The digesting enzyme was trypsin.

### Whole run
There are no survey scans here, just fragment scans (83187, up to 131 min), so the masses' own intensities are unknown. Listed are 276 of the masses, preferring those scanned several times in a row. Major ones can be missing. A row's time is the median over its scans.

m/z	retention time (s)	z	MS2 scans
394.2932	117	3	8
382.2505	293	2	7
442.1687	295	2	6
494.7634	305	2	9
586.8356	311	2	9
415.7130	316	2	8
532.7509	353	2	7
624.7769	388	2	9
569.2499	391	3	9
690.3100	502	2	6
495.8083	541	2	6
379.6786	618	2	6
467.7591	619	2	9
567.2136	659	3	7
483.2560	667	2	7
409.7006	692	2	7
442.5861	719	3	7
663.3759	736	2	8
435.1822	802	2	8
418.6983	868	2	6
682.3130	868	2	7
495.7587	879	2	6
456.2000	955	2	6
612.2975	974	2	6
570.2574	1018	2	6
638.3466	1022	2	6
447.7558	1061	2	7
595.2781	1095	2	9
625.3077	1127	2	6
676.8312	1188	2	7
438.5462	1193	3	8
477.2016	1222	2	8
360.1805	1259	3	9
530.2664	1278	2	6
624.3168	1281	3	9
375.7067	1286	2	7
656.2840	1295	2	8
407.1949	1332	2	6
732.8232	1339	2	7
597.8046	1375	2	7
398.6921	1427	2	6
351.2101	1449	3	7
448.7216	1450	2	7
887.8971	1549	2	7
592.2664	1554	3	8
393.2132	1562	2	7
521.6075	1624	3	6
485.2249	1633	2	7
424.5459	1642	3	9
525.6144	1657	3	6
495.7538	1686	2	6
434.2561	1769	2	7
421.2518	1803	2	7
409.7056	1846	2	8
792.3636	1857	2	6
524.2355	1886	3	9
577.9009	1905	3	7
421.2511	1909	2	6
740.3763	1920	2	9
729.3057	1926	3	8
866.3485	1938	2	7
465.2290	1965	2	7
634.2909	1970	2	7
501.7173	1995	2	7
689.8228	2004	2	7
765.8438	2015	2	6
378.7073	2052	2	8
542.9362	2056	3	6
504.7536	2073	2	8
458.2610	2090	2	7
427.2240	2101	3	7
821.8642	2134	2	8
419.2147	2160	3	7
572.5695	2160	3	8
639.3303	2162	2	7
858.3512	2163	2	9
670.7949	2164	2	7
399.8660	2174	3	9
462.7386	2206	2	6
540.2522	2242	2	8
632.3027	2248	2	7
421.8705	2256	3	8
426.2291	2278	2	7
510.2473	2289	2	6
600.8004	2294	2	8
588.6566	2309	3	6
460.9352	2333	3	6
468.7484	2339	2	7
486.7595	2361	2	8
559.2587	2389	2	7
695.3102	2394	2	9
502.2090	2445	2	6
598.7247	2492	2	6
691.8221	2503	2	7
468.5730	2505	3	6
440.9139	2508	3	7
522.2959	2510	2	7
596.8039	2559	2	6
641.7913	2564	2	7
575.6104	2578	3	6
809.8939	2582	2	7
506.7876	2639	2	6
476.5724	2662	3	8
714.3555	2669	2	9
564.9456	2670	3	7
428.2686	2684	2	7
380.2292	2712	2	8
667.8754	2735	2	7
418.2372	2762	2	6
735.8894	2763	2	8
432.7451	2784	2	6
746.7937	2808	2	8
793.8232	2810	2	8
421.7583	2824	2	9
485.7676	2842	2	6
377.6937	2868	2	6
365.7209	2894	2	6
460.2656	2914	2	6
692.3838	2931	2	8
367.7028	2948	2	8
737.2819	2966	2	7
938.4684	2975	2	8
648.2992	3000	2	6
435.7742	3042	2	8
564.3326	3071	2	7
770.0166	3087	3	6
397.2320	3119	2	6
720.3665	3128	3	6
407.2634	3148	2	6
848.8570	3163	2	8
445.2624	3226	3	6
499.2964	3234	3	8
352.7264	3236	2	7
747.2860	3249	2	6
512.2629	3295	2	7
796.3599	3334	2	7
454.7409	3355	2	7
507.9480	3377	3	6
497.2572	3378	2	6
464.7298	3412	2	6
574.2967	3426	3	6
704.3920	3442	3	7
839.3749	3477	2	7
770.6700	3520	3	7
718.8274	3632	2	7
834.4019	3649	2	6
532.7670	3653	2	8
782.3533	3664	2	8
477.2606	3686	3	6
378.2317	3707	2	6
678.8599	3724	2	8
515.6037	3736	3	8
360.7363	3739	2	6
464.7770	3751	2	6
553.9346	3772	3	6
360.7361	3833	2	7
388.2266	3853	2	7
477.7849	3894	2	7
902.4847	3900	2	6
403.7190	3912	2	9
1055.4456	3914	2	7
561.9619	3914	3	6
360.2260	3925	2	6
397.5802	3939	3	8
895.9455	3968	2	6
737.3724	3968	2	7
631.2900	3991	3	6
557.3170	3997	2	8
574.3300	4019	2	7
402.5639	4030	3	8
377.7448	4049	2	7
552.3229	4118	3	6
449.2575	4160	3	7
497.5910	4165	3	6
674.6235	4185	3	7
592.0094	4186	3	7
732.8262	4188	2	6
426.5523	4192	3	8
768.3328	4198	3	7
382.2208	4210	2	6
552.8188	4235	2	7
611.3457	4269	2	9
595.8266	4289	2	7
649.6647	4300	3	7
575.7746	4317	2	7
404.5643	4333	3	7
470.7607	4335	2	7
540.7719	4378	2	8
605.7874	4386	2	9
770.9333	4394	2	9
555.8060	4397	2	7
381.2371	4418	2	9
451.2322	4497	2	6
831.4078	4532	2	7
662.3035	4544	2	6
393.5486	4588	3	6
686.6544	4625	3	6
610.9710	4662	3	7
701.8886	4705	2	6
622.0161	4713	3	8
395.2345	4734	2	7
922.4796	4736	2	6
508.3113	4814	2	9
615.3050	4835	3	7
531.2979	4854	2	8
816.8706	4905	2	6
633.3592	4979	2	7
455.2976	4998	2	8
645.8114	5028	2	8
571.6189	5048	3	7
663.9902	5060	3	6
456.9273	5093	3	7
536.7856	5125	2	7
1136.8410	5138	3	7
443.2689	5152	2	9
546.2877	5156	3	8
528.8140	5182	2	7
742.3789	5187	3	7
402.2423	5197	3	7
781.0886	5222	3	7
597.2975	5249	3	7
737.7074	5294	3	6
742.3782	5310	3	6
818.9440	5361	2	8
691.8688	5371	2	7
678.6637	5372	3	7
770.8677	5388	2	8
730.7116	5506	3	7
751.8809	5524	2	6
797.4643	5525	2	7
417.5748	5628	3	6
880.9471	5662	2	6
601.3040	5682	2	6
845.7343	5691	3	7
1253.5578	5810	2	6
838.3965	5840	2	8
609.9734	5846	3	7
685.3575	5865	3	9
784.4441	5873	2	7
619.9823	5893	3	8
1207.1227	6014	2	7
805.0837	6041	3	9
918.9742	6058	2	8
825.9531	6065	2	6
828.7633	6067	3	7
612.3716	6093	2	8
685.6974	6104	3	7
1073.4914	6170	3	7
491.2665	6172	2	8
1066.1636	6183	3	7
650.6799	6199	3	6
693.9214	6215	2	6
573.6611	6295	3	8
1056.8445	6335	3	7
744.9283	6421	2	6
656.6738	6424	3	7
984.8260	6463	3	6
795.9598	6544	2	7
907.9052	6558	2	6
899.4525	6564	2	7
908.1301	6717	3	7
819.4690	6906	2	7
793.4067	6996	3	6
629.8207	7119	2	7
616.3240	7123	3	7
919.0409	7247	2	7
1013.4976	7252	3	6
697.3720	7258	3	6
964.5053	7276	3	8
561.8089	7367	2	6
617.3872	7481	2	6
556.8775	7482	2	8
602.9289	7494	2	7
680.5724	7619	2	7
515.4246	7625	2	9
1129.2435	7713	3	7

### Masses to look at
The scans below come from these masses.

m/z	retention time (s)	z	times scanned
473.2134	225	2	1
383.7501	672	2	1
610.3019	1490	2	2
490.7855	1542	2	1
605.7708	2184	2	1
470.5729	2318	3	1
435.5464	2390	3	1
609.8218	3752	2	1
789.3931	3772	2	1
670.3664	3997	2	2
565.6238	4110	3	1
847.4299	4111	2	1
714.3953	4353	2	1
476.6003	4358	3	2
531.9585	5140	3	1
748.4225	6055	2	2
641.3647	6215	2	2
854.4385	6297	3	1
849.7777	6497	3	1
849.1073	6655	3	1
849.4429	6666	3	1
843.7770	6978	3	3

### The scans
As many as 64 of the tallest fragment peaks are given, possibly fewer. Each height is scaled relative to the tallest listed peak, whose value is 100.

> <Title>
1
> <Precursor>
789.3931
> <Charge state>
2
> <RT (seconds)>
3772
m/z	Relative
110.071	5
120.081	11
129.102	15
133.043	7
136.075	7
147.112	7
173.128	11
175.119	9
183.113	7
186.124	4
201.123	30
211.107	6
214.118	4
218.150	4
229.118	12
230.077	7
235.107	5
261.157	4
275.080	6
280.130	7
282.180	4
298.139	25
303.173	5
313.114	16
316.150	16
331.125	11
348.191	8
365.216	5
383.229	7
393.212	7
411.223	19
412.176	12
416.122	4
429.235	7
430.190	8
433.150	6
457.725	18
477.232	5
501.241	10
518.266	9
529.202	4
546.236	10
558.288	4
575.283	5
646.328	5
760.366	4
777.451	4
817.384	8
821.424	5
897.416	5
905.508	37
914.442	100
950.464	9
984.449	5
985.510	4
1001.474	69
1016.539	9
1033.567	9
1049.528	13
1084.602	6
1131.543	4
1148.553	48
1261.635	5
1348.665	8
Annotation: [(147.112, "y1"), (821.424, "y7"), (950.464, "y8"), (1049.528, "y9"), (230.077, "b2"), (331.125, "b3"), (430.190, "b4"), (129.102, "y1-18"), (477.232, "y4-17"), (1084.602, "y10-64"), (313.114, "b3-18"), (412.176, "b4-18")]
Suggested sequence: DNTVVVENVNM(ox)VTK (90%)
Probably co-isolated: TGC(cam)NIQPATAAYLAK (2+, m/z 789.90): y2 218.150, b4 433.150, b5 546.236, y9 905.508, y10 1033.567

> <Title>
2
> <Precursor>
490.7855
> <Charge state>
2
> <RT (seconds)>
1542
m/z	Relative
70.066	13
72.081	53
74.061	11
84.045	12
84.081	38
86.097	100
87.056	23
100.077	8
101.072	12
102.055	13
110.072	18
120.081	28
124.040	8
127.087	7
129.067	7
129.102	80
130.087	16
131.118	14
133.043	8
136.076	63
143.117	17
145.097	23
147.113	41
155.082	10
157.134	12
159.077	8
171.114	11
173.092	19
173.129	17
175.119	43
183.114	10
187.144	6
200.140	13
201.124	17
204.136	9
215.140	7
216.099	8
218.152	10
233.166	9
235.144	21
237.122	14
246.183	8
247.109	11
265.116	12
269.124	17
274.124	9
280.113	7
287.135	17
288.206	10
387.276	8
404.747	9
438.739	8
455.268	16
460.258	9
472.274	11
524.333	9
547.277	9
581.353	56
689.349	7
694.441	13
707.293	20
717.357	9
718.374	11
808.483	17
Annotation: [(175.119, "y1"), (288.206, "y2"), (387.276, "y3"), (524.333, "y4"), (581.353, "y5"), (694.441, "y6"), (808.483, "y7"), (404.747, "y7^2"), (455.268, "y8^2"), (173.092, "b2"), (287.135, "b3"), (155.082, "b2-18"), (269.124, "b3-18"), (145.097, "a2"), (72.081, "imm(V)"), (74.061, "imm(T)"), (86.097, "imm(L/I)"), (87.056, "imm(N)"), (110.072, "imm(H)")]
Suggested sequence: ATNLGHVIR (99%)

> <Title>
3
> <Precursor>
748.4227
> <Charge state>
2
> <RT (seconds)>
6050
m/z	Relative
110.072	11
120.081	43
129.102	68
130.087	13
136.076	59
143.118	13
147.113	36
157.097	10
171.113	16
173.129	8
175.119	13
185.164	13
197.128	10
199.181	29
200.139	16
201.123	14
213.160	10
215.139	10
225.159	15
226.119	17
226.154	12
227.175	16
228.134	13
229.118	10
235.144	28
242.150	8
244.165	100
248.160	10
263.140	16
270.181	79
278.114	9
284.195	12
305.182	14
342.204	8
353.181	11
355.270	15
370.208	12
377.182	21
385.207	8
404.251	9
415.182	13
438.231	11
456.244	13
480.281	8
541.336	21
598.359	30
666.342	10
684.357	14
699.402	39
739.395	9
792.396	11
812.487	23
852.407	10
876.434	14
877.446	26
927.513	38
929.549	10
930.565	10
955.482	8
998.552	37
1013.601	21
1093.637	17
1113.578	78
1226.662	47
Annotation: [(147.113, "y1"), (244.165, "y2"), (541.336, "y5"), (598.359, "y6"), (699.402, "y7"), (812.487, "y8"), (927.513, "y9"), (998.552, "y10"), (1113.578, "y11"), (1226.662, "y12"), (157.097, "b2"), (270.181, "b3"), (684.357, "b7"), (130.087, "y1-17"), (226.154, "y2-18"), (480.281, "b5-18"), (666.342, "b7-18"), (129.102, "a2"), (143.118, "int GI-28"), (171.113, "int GI"), (173.129, "int SI-28"), (197.128, "int IT-18"), (199.181, "int IL-28"), (201.123, "int SI"), (215.139, "int IT"), (227.175, "int IL"), (229.118, "int LD"), (284.195, "int GIL"), (342.204, "int ILD"), (415.182, "int LDAD")]
Suggested sequence: VGILDADITGPSIPK (99%)

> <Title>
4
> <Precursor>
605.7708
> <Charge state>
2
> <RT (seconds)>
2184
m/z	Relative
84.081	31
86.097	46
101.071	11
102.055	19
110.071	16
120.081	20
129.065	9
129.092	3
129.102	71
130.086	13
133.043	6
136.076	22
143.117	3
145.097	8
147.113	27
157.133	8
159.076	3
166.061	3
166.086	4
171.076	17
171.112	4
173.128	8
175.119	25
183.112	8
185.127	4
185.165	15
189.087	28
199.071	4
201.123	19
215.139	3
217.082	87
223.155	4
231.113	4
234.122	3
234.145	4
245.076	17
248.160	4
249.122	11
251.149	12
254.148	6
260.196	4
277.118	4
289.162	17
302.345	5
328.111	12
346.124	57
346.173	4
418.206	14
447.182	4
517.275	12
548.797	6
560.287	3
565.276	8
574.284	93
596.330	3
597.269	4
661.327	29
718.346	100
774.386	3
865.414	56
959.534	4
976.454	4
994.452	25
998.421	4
Annotation: [(175.119, "y1"), (289.162, "y2"), (418.206, "y3"), (517.275, "y4"), (661.327, "y6"), (718.346, "y7"), (865.414, "y8"), (994.452, "y9"), (217.082, "b2"), (346.124, "b3"), (976.454, "y9-18"), (199.071, "b2-18"), (328.111, "b3-18"), (189.087, "a2"), (245.076, "int DE"), (249.122, "int EF-28"), (277.118, "int EF"), (102.055, "imm(E)"), (120.081, "imm(F)")]
Suggested sequence: TDEFGGSVENR (99%)

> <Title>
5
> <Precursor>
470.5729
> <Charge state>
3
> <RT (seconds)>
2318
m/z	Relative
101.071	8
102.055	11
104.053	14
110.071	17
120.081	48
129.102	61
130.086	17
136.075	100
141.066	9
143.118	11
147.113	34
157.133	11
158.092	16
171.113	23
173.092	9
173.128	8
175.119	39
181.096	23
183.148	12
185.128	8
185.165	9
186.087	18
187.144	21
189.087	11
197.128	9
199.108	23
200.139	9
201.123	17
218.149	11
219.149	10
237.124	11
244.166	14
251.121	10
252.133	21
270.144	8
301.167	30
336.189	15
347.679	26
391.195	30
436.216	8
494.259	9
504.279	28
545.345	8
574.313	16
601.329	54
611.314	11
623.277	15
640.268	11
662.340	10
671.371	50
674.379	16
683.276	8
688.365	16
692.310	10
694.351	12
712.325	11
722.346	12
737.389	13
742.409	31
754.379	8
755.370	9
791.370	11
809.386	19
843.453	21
Annotation: [(175.119, "y1"), (391.195, "y3"), (504.279, "y4"), (601.329, "y5"), (301.167, "y5^2"), (688.365, "y6"), (611.314, "y10^2"), (189.087, "b2"), (623.277, "b5"), (722.346, "b6"), (809.386, "b7"), (158.092, "y1-17"), (791.370, "b7-18"), (694.351, "a6"), (102.055, "imm(E)"), (136.075, "imm(Y)")]
Suggested sequence: STDRYVSPLSER (99%)

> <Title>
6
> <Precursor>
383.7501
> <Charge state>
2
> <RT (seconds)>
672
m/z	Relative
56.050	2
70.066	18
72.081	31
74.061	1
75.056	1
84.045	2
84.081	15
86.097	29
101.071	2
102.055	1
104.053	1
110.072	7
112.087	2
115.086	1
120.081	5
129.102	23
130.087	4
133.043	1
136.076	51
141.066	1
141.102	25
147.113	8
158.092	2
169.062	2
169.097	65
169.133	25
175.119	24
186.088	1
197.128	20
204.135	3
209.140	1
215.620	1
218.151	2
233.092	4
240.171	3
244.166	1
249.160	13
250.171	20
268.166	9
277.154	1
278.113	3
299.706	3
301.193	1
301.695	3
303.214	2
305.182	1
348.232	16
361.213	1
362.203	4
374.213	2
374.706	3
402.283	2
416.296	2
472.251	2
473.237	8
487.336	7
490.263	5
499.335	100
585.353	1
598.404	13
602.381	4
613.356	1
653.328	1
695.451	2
Annotation: [(175.119, "y1"), (303.214, "y2"), (402.283, "y3"), (499.335, "y4"), (250.171, "y4^2"), (598.404, "y5"), (299.706, "y5^2"), (695.451, "y6"), (348.232, "y6^2"), (169.097, "b2"), (268.166, "b3"), (158.092, "y1-17"), (141.102, "a2"), (240.171, "a3"), (169.133, "int PV-28"), (197.128, "int PV"), (70.066, "imm(P)"), (72.081, "imm(V)"), (84.081, "imm(K-17)"), (112.087, "imm(R-17)")]
Suggested sequence: APVPVKR (95%)

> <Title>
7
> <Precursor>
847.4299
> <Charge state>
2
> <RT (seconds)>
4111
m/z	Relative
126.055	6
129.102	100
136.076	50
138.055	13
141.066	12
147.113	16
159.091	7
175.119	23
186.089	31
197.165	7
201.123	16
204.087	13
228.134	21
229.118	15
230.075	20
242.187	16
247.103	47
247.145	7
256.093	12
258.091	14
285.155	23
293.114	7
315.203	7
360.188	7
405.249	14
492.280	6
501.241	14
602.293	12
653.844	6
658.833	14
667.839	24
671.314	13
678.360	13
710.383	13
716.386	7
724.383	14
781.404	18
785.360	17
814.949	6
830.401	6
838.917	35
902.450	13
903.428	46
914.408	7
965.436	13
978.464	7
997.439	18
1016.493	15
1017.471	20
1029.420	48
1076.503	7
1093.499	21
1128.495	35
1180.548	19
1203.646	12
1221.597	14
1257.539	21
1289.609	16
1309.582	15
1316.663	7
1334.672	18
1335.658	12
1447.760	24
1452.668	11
Annotation: [(247.103, "y2"), (360.188, "y3"), (716.386, "y6"), (902.450, "y8"), (1016.493, "y9"), (1289.609, "y11"), (1452.668, "y12"), (242.187, "b2"), (405.249, "b3"), (492.280, "b4"), (678.360, "b5"), (978.464, "b8"), (1093.499, "b9"), (1221.597, "b10"), (1334.672, "b11"), (667.839, "b11^2"), (1447.760, "b12"), (724.383, "b12^2"), (781.404, "b13^2"), (230.075, "y2-17"), (602.293, "b10-18^2"), (1316.663, "b11-18"), (658.833, "b11-18^2"), (838.917, "p-17^2"), (136.076, "imm(Y)"), (159.091, "imm(W)")]
Suggested sequence: KLYSWNGEDKLINN (99%)
Probably co-isolated: GTDYEVDENGEFYR (2+, m/z 847.35): y1 175.119, y5 671.314, y6 785.360, y8 1029.420, y9 1128.495, y10 1257.539

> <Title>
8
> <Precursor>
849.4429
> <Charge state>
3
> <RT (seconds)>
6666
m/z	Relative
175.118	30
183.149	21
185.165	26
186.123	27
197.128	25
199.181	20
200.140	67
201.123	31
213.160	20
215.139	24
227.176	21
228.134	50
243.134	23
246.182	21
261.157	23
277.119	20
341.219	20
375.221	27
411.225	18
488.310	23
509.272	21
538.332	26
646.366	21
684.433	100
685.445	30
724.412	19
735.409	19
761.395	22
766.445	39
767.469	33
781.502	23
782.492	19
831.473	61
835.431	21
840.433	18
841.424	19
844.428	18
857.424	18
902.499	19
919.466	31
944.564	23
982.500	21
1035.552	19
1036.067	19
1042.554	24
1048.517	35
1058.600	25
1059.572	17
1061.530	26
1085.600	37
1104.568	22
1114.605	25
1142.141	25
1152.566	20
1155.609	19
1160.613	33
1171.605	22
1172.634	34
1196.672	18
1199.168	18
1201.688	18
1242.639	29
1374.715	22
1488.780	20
Annotation: [(246.182, "y2"), (375.221, "y3"), (488.310, "y4"), (684.433, "y6"), (831.473, "y7"), (944.564, "y8"), (1058.600, "y9"), (1172.634, "y10"), (1374.715, "y12"), (538.332, "b6"), (766.445, "b8"), (1042.554, "b10"), (1171.605, "b11"), (1242.639, "b12"), (767.469, "y7-64"), (1155.609, "y10-17"), (261.157, "b6-17^2"), (411.225, "int PAIE")]
Suggested sequence: AGKPAIEVFEEAMNNIM(ox)PVLEVK as its M+1 isotope (99%)

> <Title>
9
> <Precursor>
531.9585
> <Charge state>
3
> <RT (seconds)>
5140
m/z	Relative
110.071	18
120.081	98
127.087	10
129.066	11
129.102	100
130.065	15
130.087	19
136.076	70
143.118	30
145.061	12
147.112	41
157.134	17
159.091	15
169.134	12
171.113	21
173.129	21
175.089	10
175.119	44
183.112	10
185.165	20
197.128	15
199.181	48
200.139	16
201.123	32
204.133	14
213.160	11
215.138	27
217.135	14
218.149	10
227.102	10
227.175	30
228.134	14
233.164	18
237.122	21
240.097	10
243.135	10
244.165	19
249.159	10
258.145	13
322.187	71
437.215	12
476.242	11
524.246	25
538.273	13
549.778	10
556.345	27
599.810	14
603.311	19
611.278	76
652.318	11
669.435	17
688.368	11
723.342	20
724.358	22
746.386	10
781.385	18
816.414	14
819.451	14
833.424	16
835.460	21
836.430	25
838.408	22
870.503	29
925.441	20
Annotation: [(175.119, "y1"), (322.187, "y2"), (437.215, "y3"), (524.246, "y4"), (611.278, "y5"), (724.358, "y6"), (781.385, "y7"), (838.408, "y8"), (925.441, "y9"), (556.345, "b6"), (669.435, "b7"), (870.503, "b10"), (228.134, "int GGL"), (258.145, "int SGL"), (120.081, "imm(F)")]
Suggested sequence: KSGLLGLSGGLSSDFR (99%)

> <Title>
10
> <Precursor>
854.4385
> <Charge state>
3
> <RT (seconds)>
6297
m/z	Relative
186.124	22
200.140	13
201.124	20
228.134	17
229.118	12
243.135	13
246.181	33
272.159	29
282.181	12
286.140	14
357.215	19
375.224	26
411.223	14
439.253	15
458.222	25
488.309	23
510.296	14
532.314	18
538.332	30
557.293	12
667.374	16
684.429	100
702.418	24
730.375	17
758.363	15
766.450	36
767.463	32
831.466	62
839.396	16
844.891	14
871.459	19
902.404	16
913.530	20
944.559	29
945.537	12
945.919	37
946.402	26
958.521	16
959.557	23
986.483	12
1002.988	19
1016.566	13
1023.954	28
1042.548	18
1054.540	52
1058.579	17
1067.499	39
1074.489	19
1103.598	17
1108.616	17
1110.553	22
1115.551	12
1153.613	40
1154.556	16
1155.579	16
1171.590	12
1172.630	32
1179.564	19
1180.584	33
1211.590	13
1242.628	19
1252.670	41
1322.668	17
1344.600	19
Annotation: [(246.181, "y2"), (375.224, "y3"), (488.309, "y4"), (684.429, "y6"), (831.466, "y7"), (944.559, "y8"), (1058.579, "y9"), (1172.630, "y10"), (538.332, "b6"), (667.374, "b7"), (766.450, "b8"), (913.530, "b9"), (1042.548, "b10"), (1171.590, "b11"), (1242.628, "b12"), (357.215, "y3-18"), (767.463, "y7-64"), (1154.556, "b11-17"), (282.181, "int PAI"), (411.223, "int PAIE"), (439.253, "int PVLE")]
Suggested sequence: AGKPAIEVFEEAM(ox)NNIM(ox)PVLEVK (99%)

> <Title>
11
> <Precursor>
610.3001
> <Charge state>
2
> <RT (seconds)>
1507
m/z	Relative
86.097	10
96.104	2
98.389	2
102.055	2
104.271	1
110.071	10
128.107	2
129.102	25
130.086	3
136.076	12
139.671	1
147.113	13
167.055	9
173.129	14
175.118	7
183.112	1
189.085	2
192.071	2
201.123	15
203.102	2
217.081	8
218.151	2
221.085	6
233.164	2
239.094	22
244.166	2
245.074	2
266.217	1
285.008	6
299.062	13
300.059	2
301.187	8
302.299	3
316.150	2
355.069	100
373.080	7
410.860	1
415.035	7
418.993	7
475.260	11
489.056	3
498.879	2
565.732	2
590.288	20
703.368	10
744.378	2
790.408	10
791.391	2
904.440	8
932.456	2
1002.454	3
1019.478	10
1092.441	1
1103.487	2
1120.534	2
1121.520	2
Annotation: [(175.118, "y1"), (475.260, "y5"), (590.288, "y6"), (703.368, "y7"), (790.408, "y8"), (904.440, "y9"), (1019.478, "y10"), (1120.534, "y11"), (201.123, "b2"), (316.150, "b3"), (1002.454, "y10-17"), (1103.487, "y11-17"), (183.112, "b2-18"), (173.129, "a2"), (86.097, "imm(L/I)")]
Suggested sequence: VTDNSIDGTAAR (99%)

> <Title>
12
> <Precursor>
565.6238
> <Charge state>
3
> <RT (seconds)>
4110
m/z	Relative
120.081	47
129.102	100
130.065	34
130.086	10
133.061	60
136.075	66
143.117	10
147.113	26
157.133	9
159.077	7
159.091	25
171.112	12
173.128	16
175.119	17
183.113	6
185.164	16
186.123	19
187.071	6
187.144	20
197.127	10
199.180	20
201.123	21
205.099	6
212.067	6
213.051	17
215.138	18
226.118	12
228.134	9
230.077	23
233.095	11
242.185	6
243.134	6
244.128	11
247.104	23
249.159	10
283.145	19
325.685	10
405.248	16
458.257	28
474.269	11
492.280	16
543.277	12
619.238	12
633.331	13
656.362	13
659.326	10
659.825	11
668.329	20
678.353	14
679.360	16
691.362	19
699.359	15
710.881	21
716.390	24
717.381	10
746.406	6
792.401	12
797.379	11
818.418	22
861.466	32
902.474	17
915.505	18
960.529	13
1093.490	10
Annotation: [(133.061, "y1"), (247.104, "y2"), (716.390, "y6"), (242.185, "b2"), (405.248, "b3"), (492.280, "b4"), (678.353, "b5"), (792.401, "b6"), (1093.490, "b9"), (230.077, "y2-17"), (699.359, "y6-17"), (474.269, "b4-18"), (659.326, "b11-17^2"), (136.075, "imm(Y)"), (159.091, "imm(W)"), (659.825, "b11-17^2 M+1"), (679.360, "b5 M+1")]
Suggested sequence: KLYSWNGEDKLINN as its M+1 isotope (99%)

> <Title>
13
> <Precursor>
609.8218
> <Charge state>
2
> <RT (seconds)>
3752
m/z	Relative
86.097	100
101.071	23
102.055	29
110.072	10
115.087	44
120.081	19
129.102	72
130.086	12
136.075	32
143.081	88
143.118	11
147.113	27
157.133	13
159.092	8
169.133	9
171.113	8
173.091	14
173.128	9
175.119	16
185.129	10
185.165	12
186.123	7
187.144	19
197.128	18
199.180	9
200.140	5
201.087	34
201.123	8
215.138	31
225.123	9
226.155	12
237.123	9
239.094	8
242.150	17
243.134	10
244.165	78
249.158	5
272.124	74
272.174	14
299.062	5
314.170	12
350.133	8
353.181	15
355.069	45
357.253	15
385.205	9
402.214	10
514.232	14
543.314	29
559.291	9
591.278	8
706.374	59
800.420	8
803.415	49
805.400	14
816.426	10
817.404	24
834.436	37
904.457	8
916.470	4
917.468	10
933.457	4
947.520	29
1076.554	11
Annotation: [(147.113, "y1"), (244.165, "y2"), (357.253, "y3"), (543.314, "y5"), (706.374, "y6"), (834.436, "y7"), (947.520, "y8"), (1076.554, "y9"), (143.081, "b2"), (272.124, "b3"), (385.205, "b4"), (129.102, "y1-18"), (130.086, "y1-17"), (226.155, "y2-18"), (816.426, "y7-18"), (817.404, "y7-17"), (115.087, "a2"), (173.091, "int AE-28"), (201.087, "int AE"), (215.138, "int EL-28"), (225.123, "int EL-18"), (242.150, "int LQ"), (243.134, "int EL"), (314.170, "int AEL"), (350.133, "int YGE"), (86.097, "imm(L/I)"), (101.071, "imm(Q)"), (102.055, "imm(E)"), (136.075, "imm(Y)")]
Suggested sequence: AAELQYGELPK (99%)

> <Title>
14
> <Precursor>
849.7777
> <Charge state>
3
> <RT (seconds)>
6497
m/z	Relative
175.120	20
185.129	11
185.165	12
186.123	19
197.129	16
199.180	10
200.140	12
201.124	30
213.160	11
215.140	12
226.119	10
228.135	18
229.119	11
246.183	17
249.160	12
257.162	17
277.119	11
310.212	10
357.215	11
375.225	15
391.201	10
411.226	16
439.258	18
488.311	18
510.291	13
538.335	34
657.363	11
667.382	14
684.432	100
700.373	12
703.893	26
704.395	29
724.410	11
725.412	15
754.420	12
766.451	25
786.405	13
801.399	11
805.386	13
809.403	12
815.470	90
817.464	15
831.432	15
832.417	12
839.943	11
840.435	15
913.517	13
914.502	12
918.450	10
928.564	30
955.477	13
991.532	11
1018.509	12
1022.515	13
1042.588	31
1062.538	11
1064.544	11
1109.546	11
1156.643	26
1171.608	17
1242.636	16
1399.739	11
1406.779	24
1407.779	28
Annotation: [(246.183, "y2"), (375.225, "y3"), (488.311, "y4"), (684.432, "y6"), (815.470, "y7"), (928.564, "y8"), (1042.588, "y9"), (1156.643, "y10"), (257.162, "b3"), (538.335, "b6"), (667.382, "b7"), (766.451, "b8"), (913.517, "b9"), (1171.608, "b11"), (1242.636, "b12"), (357.215, "y3-18"), (185.129, "int AI"), (185.165, "int VL-28"), (186.123, "int GK"), (197.129, "int PV"), (200.140, "int NI-28"), (201.124, "int EV-28"), (213.160, "int VL"), (228.135, "int NI"), (229.119, "int EV"), (277.119, "int FE"), (310.212, "int PVL"), (411.226, "int PAIE"), (439.258, "int PVLE"), (510.291, "int PAIEV"), (657.363, "int PAIEVF")]
Suggested sequence: AGKPAIEVFEEAM(ox)NNIMPVLEVK as its M+2 isotope (99%)

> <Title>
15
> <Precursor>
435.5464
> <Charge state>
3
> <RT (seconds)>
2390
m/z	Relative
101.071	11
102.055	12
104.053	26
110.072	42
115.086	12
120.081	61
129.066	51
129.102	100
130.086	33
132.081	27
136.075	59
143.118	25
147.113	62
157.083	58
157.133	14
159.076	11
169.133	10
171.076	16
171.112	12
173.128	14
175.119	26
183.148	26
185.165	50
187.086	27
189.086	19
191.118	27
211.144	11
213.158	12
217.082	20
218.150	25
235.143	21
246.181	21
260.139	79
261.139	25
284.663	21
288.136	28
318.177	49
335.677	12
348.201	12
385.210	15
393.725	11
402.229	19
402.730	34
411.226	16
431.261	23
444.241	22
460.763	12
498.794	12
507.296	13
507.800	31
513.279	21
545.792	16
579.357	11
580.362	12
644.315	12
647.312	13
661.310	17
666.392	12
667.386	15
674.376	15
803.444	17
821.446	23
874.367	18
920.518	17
Annotation: [(147.113, "y1"), (318.177, "y4"), (431.261, "y5"), (661.310, "y7"), (513.279, "b5"), (644.315, "b6"), (874.367, "b8"), (129.102, "y1-18"), (130.086, "y1-17"), (102.055, "imm(E)"), (104.053, "imm(M)")]
Suggested sequence: GRIEGMDDIGGGK (45%); or GRIEGMDDLGGGK (45%)
Mass alone cannot separate the I and L versions.

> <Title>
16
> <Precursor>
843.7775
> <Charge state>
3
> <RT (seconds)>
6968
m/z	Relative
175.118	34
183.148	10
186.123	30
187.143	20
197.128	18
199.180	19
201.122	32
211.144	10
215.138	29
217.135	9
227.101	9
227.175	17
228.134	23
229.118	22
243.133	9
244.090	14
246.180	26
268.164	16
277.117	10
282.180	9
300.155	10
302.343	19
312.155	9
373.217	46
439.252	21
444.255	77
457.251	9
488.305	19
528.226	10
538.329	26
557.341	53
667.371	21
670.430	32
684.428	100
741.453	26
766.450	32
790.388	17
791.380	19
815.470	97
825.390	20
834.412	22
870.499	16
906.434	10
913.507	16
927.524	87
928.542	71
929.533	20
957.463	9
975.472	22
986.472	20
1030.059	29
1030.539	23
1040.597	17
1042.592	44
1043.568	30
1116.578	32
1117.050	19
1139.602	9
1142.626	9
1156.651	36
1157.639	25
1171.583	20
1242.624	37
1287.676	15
Against scan 10, the neutral mass is about 31.98 Da lighter. Shared peaks include scan 10's b6, b7, b8, b11, b12, y2, y4 and y6.
Annotation: [(246.180, "y2"), (488.305, "y4"), (684.428, "y6"), (815.470, "y7"), (928.542, "y8"), (1042.592, "y9"), (1156.651, "y10"), (1287.676, "y11"), (538.329, "b6"), (667.371, "b7"), (766.450, "b8"), (913.507, "b9"), (1171.583, "b11"), (1242.624, "b12"), (1139.602, "y10-17"), (282.180, "int PAI"), (439.252, "int PVLE")]
Suggested sequence: AGKPAIEVFEEAMNNIMPVLEVK (99%)

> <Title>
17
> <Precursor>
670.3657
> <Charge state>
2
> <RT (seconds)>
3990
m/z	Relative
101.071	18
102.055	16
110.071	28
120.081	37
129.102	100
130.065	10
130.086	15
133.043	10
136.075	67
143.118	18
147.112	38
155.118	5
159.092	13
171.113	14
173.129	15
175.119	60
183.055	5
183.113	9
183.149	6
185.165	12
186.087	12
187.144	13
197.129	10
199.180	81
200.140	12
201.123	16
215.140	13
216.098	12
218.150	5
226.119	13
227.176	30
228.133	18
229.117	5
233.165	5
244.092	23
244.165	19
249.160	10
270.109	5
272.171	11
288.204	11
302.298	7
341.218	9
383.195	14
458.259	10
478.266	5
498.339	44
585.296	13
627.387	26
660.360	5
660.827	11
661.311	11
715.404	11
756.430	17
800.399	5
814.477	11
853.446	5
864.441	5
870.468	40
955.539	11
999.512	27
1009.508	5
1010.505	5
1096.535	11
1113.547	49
Annotation: [(175.119, "y1"), (288.204, "y2"), (498.339, "y4"), (627.387, "y5"), (756.430, "y6"), (870.468, "y7"), (999.512, "y8"), (1113.547, "y9"), (227.176, "b2"), (341.218, "b3"), (853.446, "y7-17"), (1096.535, "y9-17"), (199.180, "a2"), (102.055, "imm(E)")]
Suggested sequence: LLNENEEPIIR (99%)

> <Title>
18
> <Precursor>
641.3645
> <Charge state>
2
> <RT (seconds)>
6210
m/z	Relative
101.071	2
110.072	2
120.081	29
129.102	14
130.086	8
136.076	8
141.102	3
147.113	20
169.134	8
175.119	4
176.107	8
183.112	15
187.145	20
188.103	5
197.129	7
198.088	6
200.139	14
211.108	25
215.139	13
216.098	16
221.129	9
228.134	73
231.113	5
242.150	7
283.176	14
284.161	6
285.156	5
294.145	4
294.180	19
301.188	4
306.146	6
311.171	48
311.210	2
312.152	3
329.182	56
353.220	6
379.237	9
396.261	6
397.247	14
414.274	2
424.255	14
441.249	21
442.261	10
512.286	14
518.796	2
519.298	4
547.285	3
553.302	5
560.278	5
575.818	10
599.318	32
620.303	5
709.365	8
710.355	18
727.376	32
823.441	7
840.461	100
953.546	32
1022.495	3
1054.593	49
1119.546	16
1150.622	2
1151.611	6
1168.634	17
Annotation: [(147.113, "y1"), (294.180, "y2"), (441.249, "y3"), (512.286, "y4"), (599.318, "y5"), (727.376, "y6"), (840.461, "y7"), (953.546, "y8"), (1054.593, "y9"), (1168.634, "y10"), (228.134, "b2"), (329.182, "b3"), (442.261, "b4"), (129.102, "y1-18"), (130.086, "y1-17"), (709.365, "y6-18"), (710.355, "y6-17"), (823.441, "y7-17"), (518.796, "y9-18^2"), (1150.622, "y10-18"), (1151.611, "y10-17"), (575.818, "y10-18^2"), (211.108, "b2-17"), (311.171, "b3-18"), (312.152, "b3-17"), (424.255, "b4-18"), (200.139, "a2"), (301.188, "a3"), (187.145, "int TI-28"), (188.103, "int NT-28"), (197.129, "int TI-18"), (198.088, "int NT-18"), (215.139, "int TI"), (216.098, "int NT"), (242.150, "int LQ"), (306.146, "int SAF"), (101.071, "imm(Q)"), (120.081, "imm(F)")]
Suggested sequence: INTILQSAFFK (99%)

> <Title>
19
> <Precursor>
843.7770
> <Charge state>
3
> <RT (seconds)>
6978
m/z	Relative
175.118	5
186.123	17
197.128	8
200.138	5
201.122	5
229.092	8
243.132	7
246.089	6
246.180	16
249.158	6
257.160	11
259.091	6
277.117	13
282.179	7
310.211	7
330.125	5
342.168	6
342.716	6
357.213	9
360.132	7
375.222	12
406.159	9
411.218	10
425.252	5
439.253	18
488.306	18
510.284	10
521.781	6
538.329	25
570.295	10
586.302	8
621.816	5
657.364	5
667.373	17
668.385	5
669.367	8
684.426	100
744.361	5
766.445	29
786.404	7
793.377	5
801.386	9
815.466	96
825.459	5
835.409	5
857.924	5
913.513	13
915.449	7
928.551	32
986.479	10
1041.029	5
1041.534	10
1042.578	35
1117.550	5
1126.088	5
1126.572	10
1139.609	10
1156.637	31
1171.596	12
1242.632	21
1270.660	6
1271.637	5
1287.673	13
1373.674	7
The same precursor as scan 16 and at about the same time. The peaks in common include scan 16's b12, y2, y4, y6, y7, y8, y10 and y11.
Annotation: [(246.180, "y2"), (375.222, "y3"), (488.306, "y4"), (684.426, "y6"), (342.716, "y6^2"), (815.466, "y7"), (928.551, "y8"), (1156.637, "y10"), (1287.673, "y11"), (257.160, "b3"), (425.252, "b5"), (538.329, "b6"), (667.373, "b7"), (766.445, "b8"), (913.513, "b9"), (521.781, "b10^2"), (1171.596, "b11"), (586.302, "b11^2"), (1242.632, "b12"), (621.816, "b12^2"), (1373.674, "b13"), (744.361, "b14^2"), (801.386, "b15^2"), (857.924, "b16^2"), (357.213, "y3-18"), (1139.609, "y10-17"), (1270.660, "y11-17"), (186.123, "int GK"), (197.128, "int PV"), (229.092, "int NN"), (243.132, "int IE"), (246.089, "int MN"), (259.091, "int EE"), (277.117, "int FE"), (282.179, "int PAI"), (310.211, "int PVL"), (360.132, "int MNN"), (406.159, "int FEE"), (439.253, "int PVLE")]
Suggested sequence: AGKPAIEVFEEAMNNIMPVLEVK (99%)

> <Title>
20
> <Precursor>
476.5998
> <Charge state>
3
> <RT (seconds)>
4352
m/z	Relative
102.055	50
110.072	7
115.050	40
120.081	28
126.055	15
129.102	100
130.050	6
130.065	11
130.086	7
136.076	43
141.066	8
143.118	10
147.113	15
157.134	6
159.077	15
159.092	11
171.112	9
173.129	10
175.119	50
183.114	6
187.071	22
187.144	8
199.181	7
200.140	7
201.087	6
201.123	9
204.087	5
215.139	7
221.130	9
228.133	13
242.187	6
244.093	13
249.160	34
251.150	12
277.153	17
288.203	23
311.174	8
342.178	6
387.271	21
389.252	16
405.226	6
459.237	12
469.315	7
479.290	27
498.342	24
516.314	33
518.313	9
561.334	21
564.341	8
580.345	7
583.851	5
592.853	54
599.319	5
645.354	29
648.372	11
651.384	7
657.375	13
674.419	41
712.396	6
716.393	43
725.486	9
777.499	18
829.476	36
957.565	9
Annotation: [(175.119, "y1"), (288.203, "y2"), (387.271, "y3"), (516.314, "y4"), (645.354, "y5"), (716.393, "y6"), (829.476, "y7"), (957.565, "y8"), (479.290, "y8^2"), (564.341, "y10^2"), (592.853, "y11^2"), (657.375, "y12^2"), (115.050, "b2"), (244.093, "b3"), (599.319, "b7"), (712.396, "b8"), (583.851, "y11-18^2"), (648.372, "y12-18^2"), (228.133, "int GGI"), (102.055, "imm(E)")]
Suggested sequence: GGEGGIKLAEEVLR (50%); or GGEGGIKLAEEVIR (50%)
Mass alone cannot separate the I and L versions.

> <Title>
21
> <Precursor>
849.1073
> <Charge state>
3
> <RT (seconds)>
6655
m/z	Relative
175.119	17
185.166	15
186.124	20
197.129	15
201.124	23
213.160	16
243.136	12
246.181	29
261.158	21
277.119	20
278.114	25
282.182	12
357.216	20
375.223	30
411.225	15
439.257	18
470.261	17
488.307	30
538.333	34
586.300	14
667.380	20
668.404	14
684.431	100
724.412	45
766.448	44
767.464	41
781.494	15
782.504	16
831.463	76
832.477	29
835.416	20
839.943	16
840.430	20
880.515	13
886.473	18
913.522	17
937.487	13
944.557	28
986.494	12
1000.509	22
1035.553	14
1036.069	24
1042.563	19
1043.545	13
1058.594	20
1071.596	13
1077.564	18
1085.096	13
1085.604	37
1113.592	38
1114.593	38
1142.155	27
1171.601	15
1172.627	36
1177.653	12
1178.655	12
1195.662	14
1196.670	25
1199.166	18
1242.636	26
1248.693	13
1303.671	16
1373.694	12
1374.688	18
Relative to scan 10, this peptide measures about 15.99 Da lighter. The peaks in common include that scan's y2, y3, y4, y6, y7, y8, y9 and y10.
Annotation: [(246.181, "y2"), (375.223, "y3"), (488.307, "y4"), (684.431, "y6"), (831.463, "y7"), (944.557, "y8"), (1058.594, "y9"), (1172.627, "y10"), (1303.671, "y11"), (1374.688, "y12"), (538.333, "b6"), (667.380, "b7"), (766.448, "b8"), (913.522, "b9"), (1042.563, "b10"), (1171.601, "b11"), (586.300, "b11^2"), (1242.636, "b12"), (1373.694, "b13"), (357.216, "y3-18"), (767.464, "y7-64"), (261.158, "b6-17^2"), (185.166, "int VL-28"), (186.124, "int GK"), (197.129, "int PV"), (213.160, "int VL"), (243.136, "int IE"), (277.119, "int FE"), (282.182, "int PAI"), (411.225, "int PAIE"), (439.257, "int PVLE")]
Suggested sequence: AGKPAIEVFEEAMNNIM(ox)PVLEVK (99%)

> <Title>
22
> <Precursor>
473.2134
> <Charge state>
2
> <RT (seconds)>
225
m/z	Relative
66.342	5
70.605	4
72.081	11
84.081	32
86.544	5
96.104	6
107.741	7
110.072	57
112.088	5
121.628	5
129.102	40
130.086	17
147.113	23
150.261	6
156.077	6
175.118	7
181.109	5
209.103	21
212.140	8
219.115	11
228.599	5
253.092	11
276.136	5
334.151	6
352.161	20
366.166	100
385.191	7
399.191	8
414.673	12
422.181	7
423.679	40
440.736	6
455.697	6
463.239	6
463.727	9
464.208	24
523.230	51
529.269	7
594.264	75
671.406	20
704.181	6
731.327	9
Annotation: [(175.118, "y1"), (422.181, "y3"), (523.230, "y4"), (594.264, "y5"), (731.327, "y6"), (366.166, "y6^2"), (423.679, "y7^2"), (352.161, "b3"), (414.673, "y7-18^2"), (334.151, "b3-18"), (464.208, "p-18^2"), (181.109, "int HA-28"), (209.103, "int HA"), (253.092, "int DH"), (72.081, "imm(V)"), (110.072, "imm(H)"), (112.088, "imm(R-17)")]
Suggested sequence: VDHATC(cam)SR (99%)

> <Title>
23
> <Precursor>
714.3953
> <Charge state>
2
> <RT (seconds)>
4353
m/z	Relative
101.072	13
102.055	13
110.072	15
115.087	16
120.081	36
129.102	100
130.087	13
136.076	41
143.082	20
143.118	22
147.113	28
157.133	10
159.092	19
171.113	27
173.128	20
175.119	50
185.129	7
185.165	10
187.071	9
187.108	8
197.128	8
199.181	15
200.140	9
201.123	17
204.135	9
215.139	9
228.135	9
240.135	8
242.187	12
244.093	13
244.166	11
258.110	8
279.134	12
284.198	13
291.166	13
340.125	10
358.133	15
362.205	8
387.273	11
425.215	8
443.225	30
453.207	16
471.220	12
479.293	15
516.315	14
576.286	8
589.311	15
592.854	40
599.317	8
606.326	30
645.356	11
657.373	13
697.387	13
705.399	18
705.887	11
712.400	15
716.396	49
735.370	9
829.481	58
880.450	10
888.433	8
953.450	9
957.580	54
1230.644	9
Annotation: [(175.119, "y1"), (387.273, "y3"), (516.315, "y4"), (645.356, "y5"), (716.396, "y6"), (829.481, "y7"), (957.580, "y8"), (479.293, "y8^2"), (592.854, "y11^2"), (657.373, "y12^2"), (244.093, "b3"), (358.133, "b5"), (471.220, "b6"), (599.317, "b7"), (712.400, "b8"), (340.125, "b5-18"), (453.207, "b6-18"), (443.225, "a6"), (705.399, "p-18^2"), (705.887, "p-17^2"), (228.135, "int GGI"), (102.055, "imm(E)")]
Suggested sequence: GGEGGIKLAEEVLR (50%); or GGEGGIKLAEEVIR (50%)
Mass alone cannot separate the I and L versions.

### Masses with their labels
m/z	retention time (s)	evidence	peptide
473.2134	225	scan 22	VDHATC(cam)SR
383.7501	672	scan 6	APVPVKR
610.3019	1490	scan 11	VTDNSIDGTAAR
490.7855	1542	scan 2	ATNLGHVIR
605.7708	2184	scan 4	TDEFGGSVENR
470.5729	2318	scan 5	STDRYVSPLSER
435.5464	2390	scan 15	GRIEGMDDIGGGK (I or L uncertain)
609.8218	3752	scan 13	AAELQYGELPK
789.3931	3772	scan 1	DNTVVVENVNM(ox)VTK
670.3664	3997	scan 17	LLNENEEPIIR
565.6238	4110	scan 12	KLYSWNGEDKLINN as its M+1 isotope
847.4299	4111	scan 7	KLYSWNGEDKLINN
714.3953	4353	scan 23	GGEGGIKLAEEVLR (I or L uncertain)
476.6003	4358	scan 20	GGEGGIKLAEEVLR (I or L uncertain)
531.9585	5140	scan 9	KSGLLGLSGGLSSDFR
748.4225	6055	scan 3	VGILDADITGPSIPK
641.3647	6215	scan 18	INTILQSAFFK
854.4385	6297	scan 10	AGKPAIEVFEEAM(ox)NNIM(ox)PVLEVK
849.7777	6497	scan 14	AGKPAIEVFEEAM(ox)NNIMPVLEVK as its M+2 isotope
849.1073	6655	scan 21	AGKPAIEVFEEAMNNIM(ox)PVLEVK
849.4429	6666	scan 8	AGKPAIEVFEEAMNNIM(ox)PVLEVK as its M+1 isotope
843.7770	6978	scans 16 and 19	AGKPAIEVFEEAMNNIMPVLEVK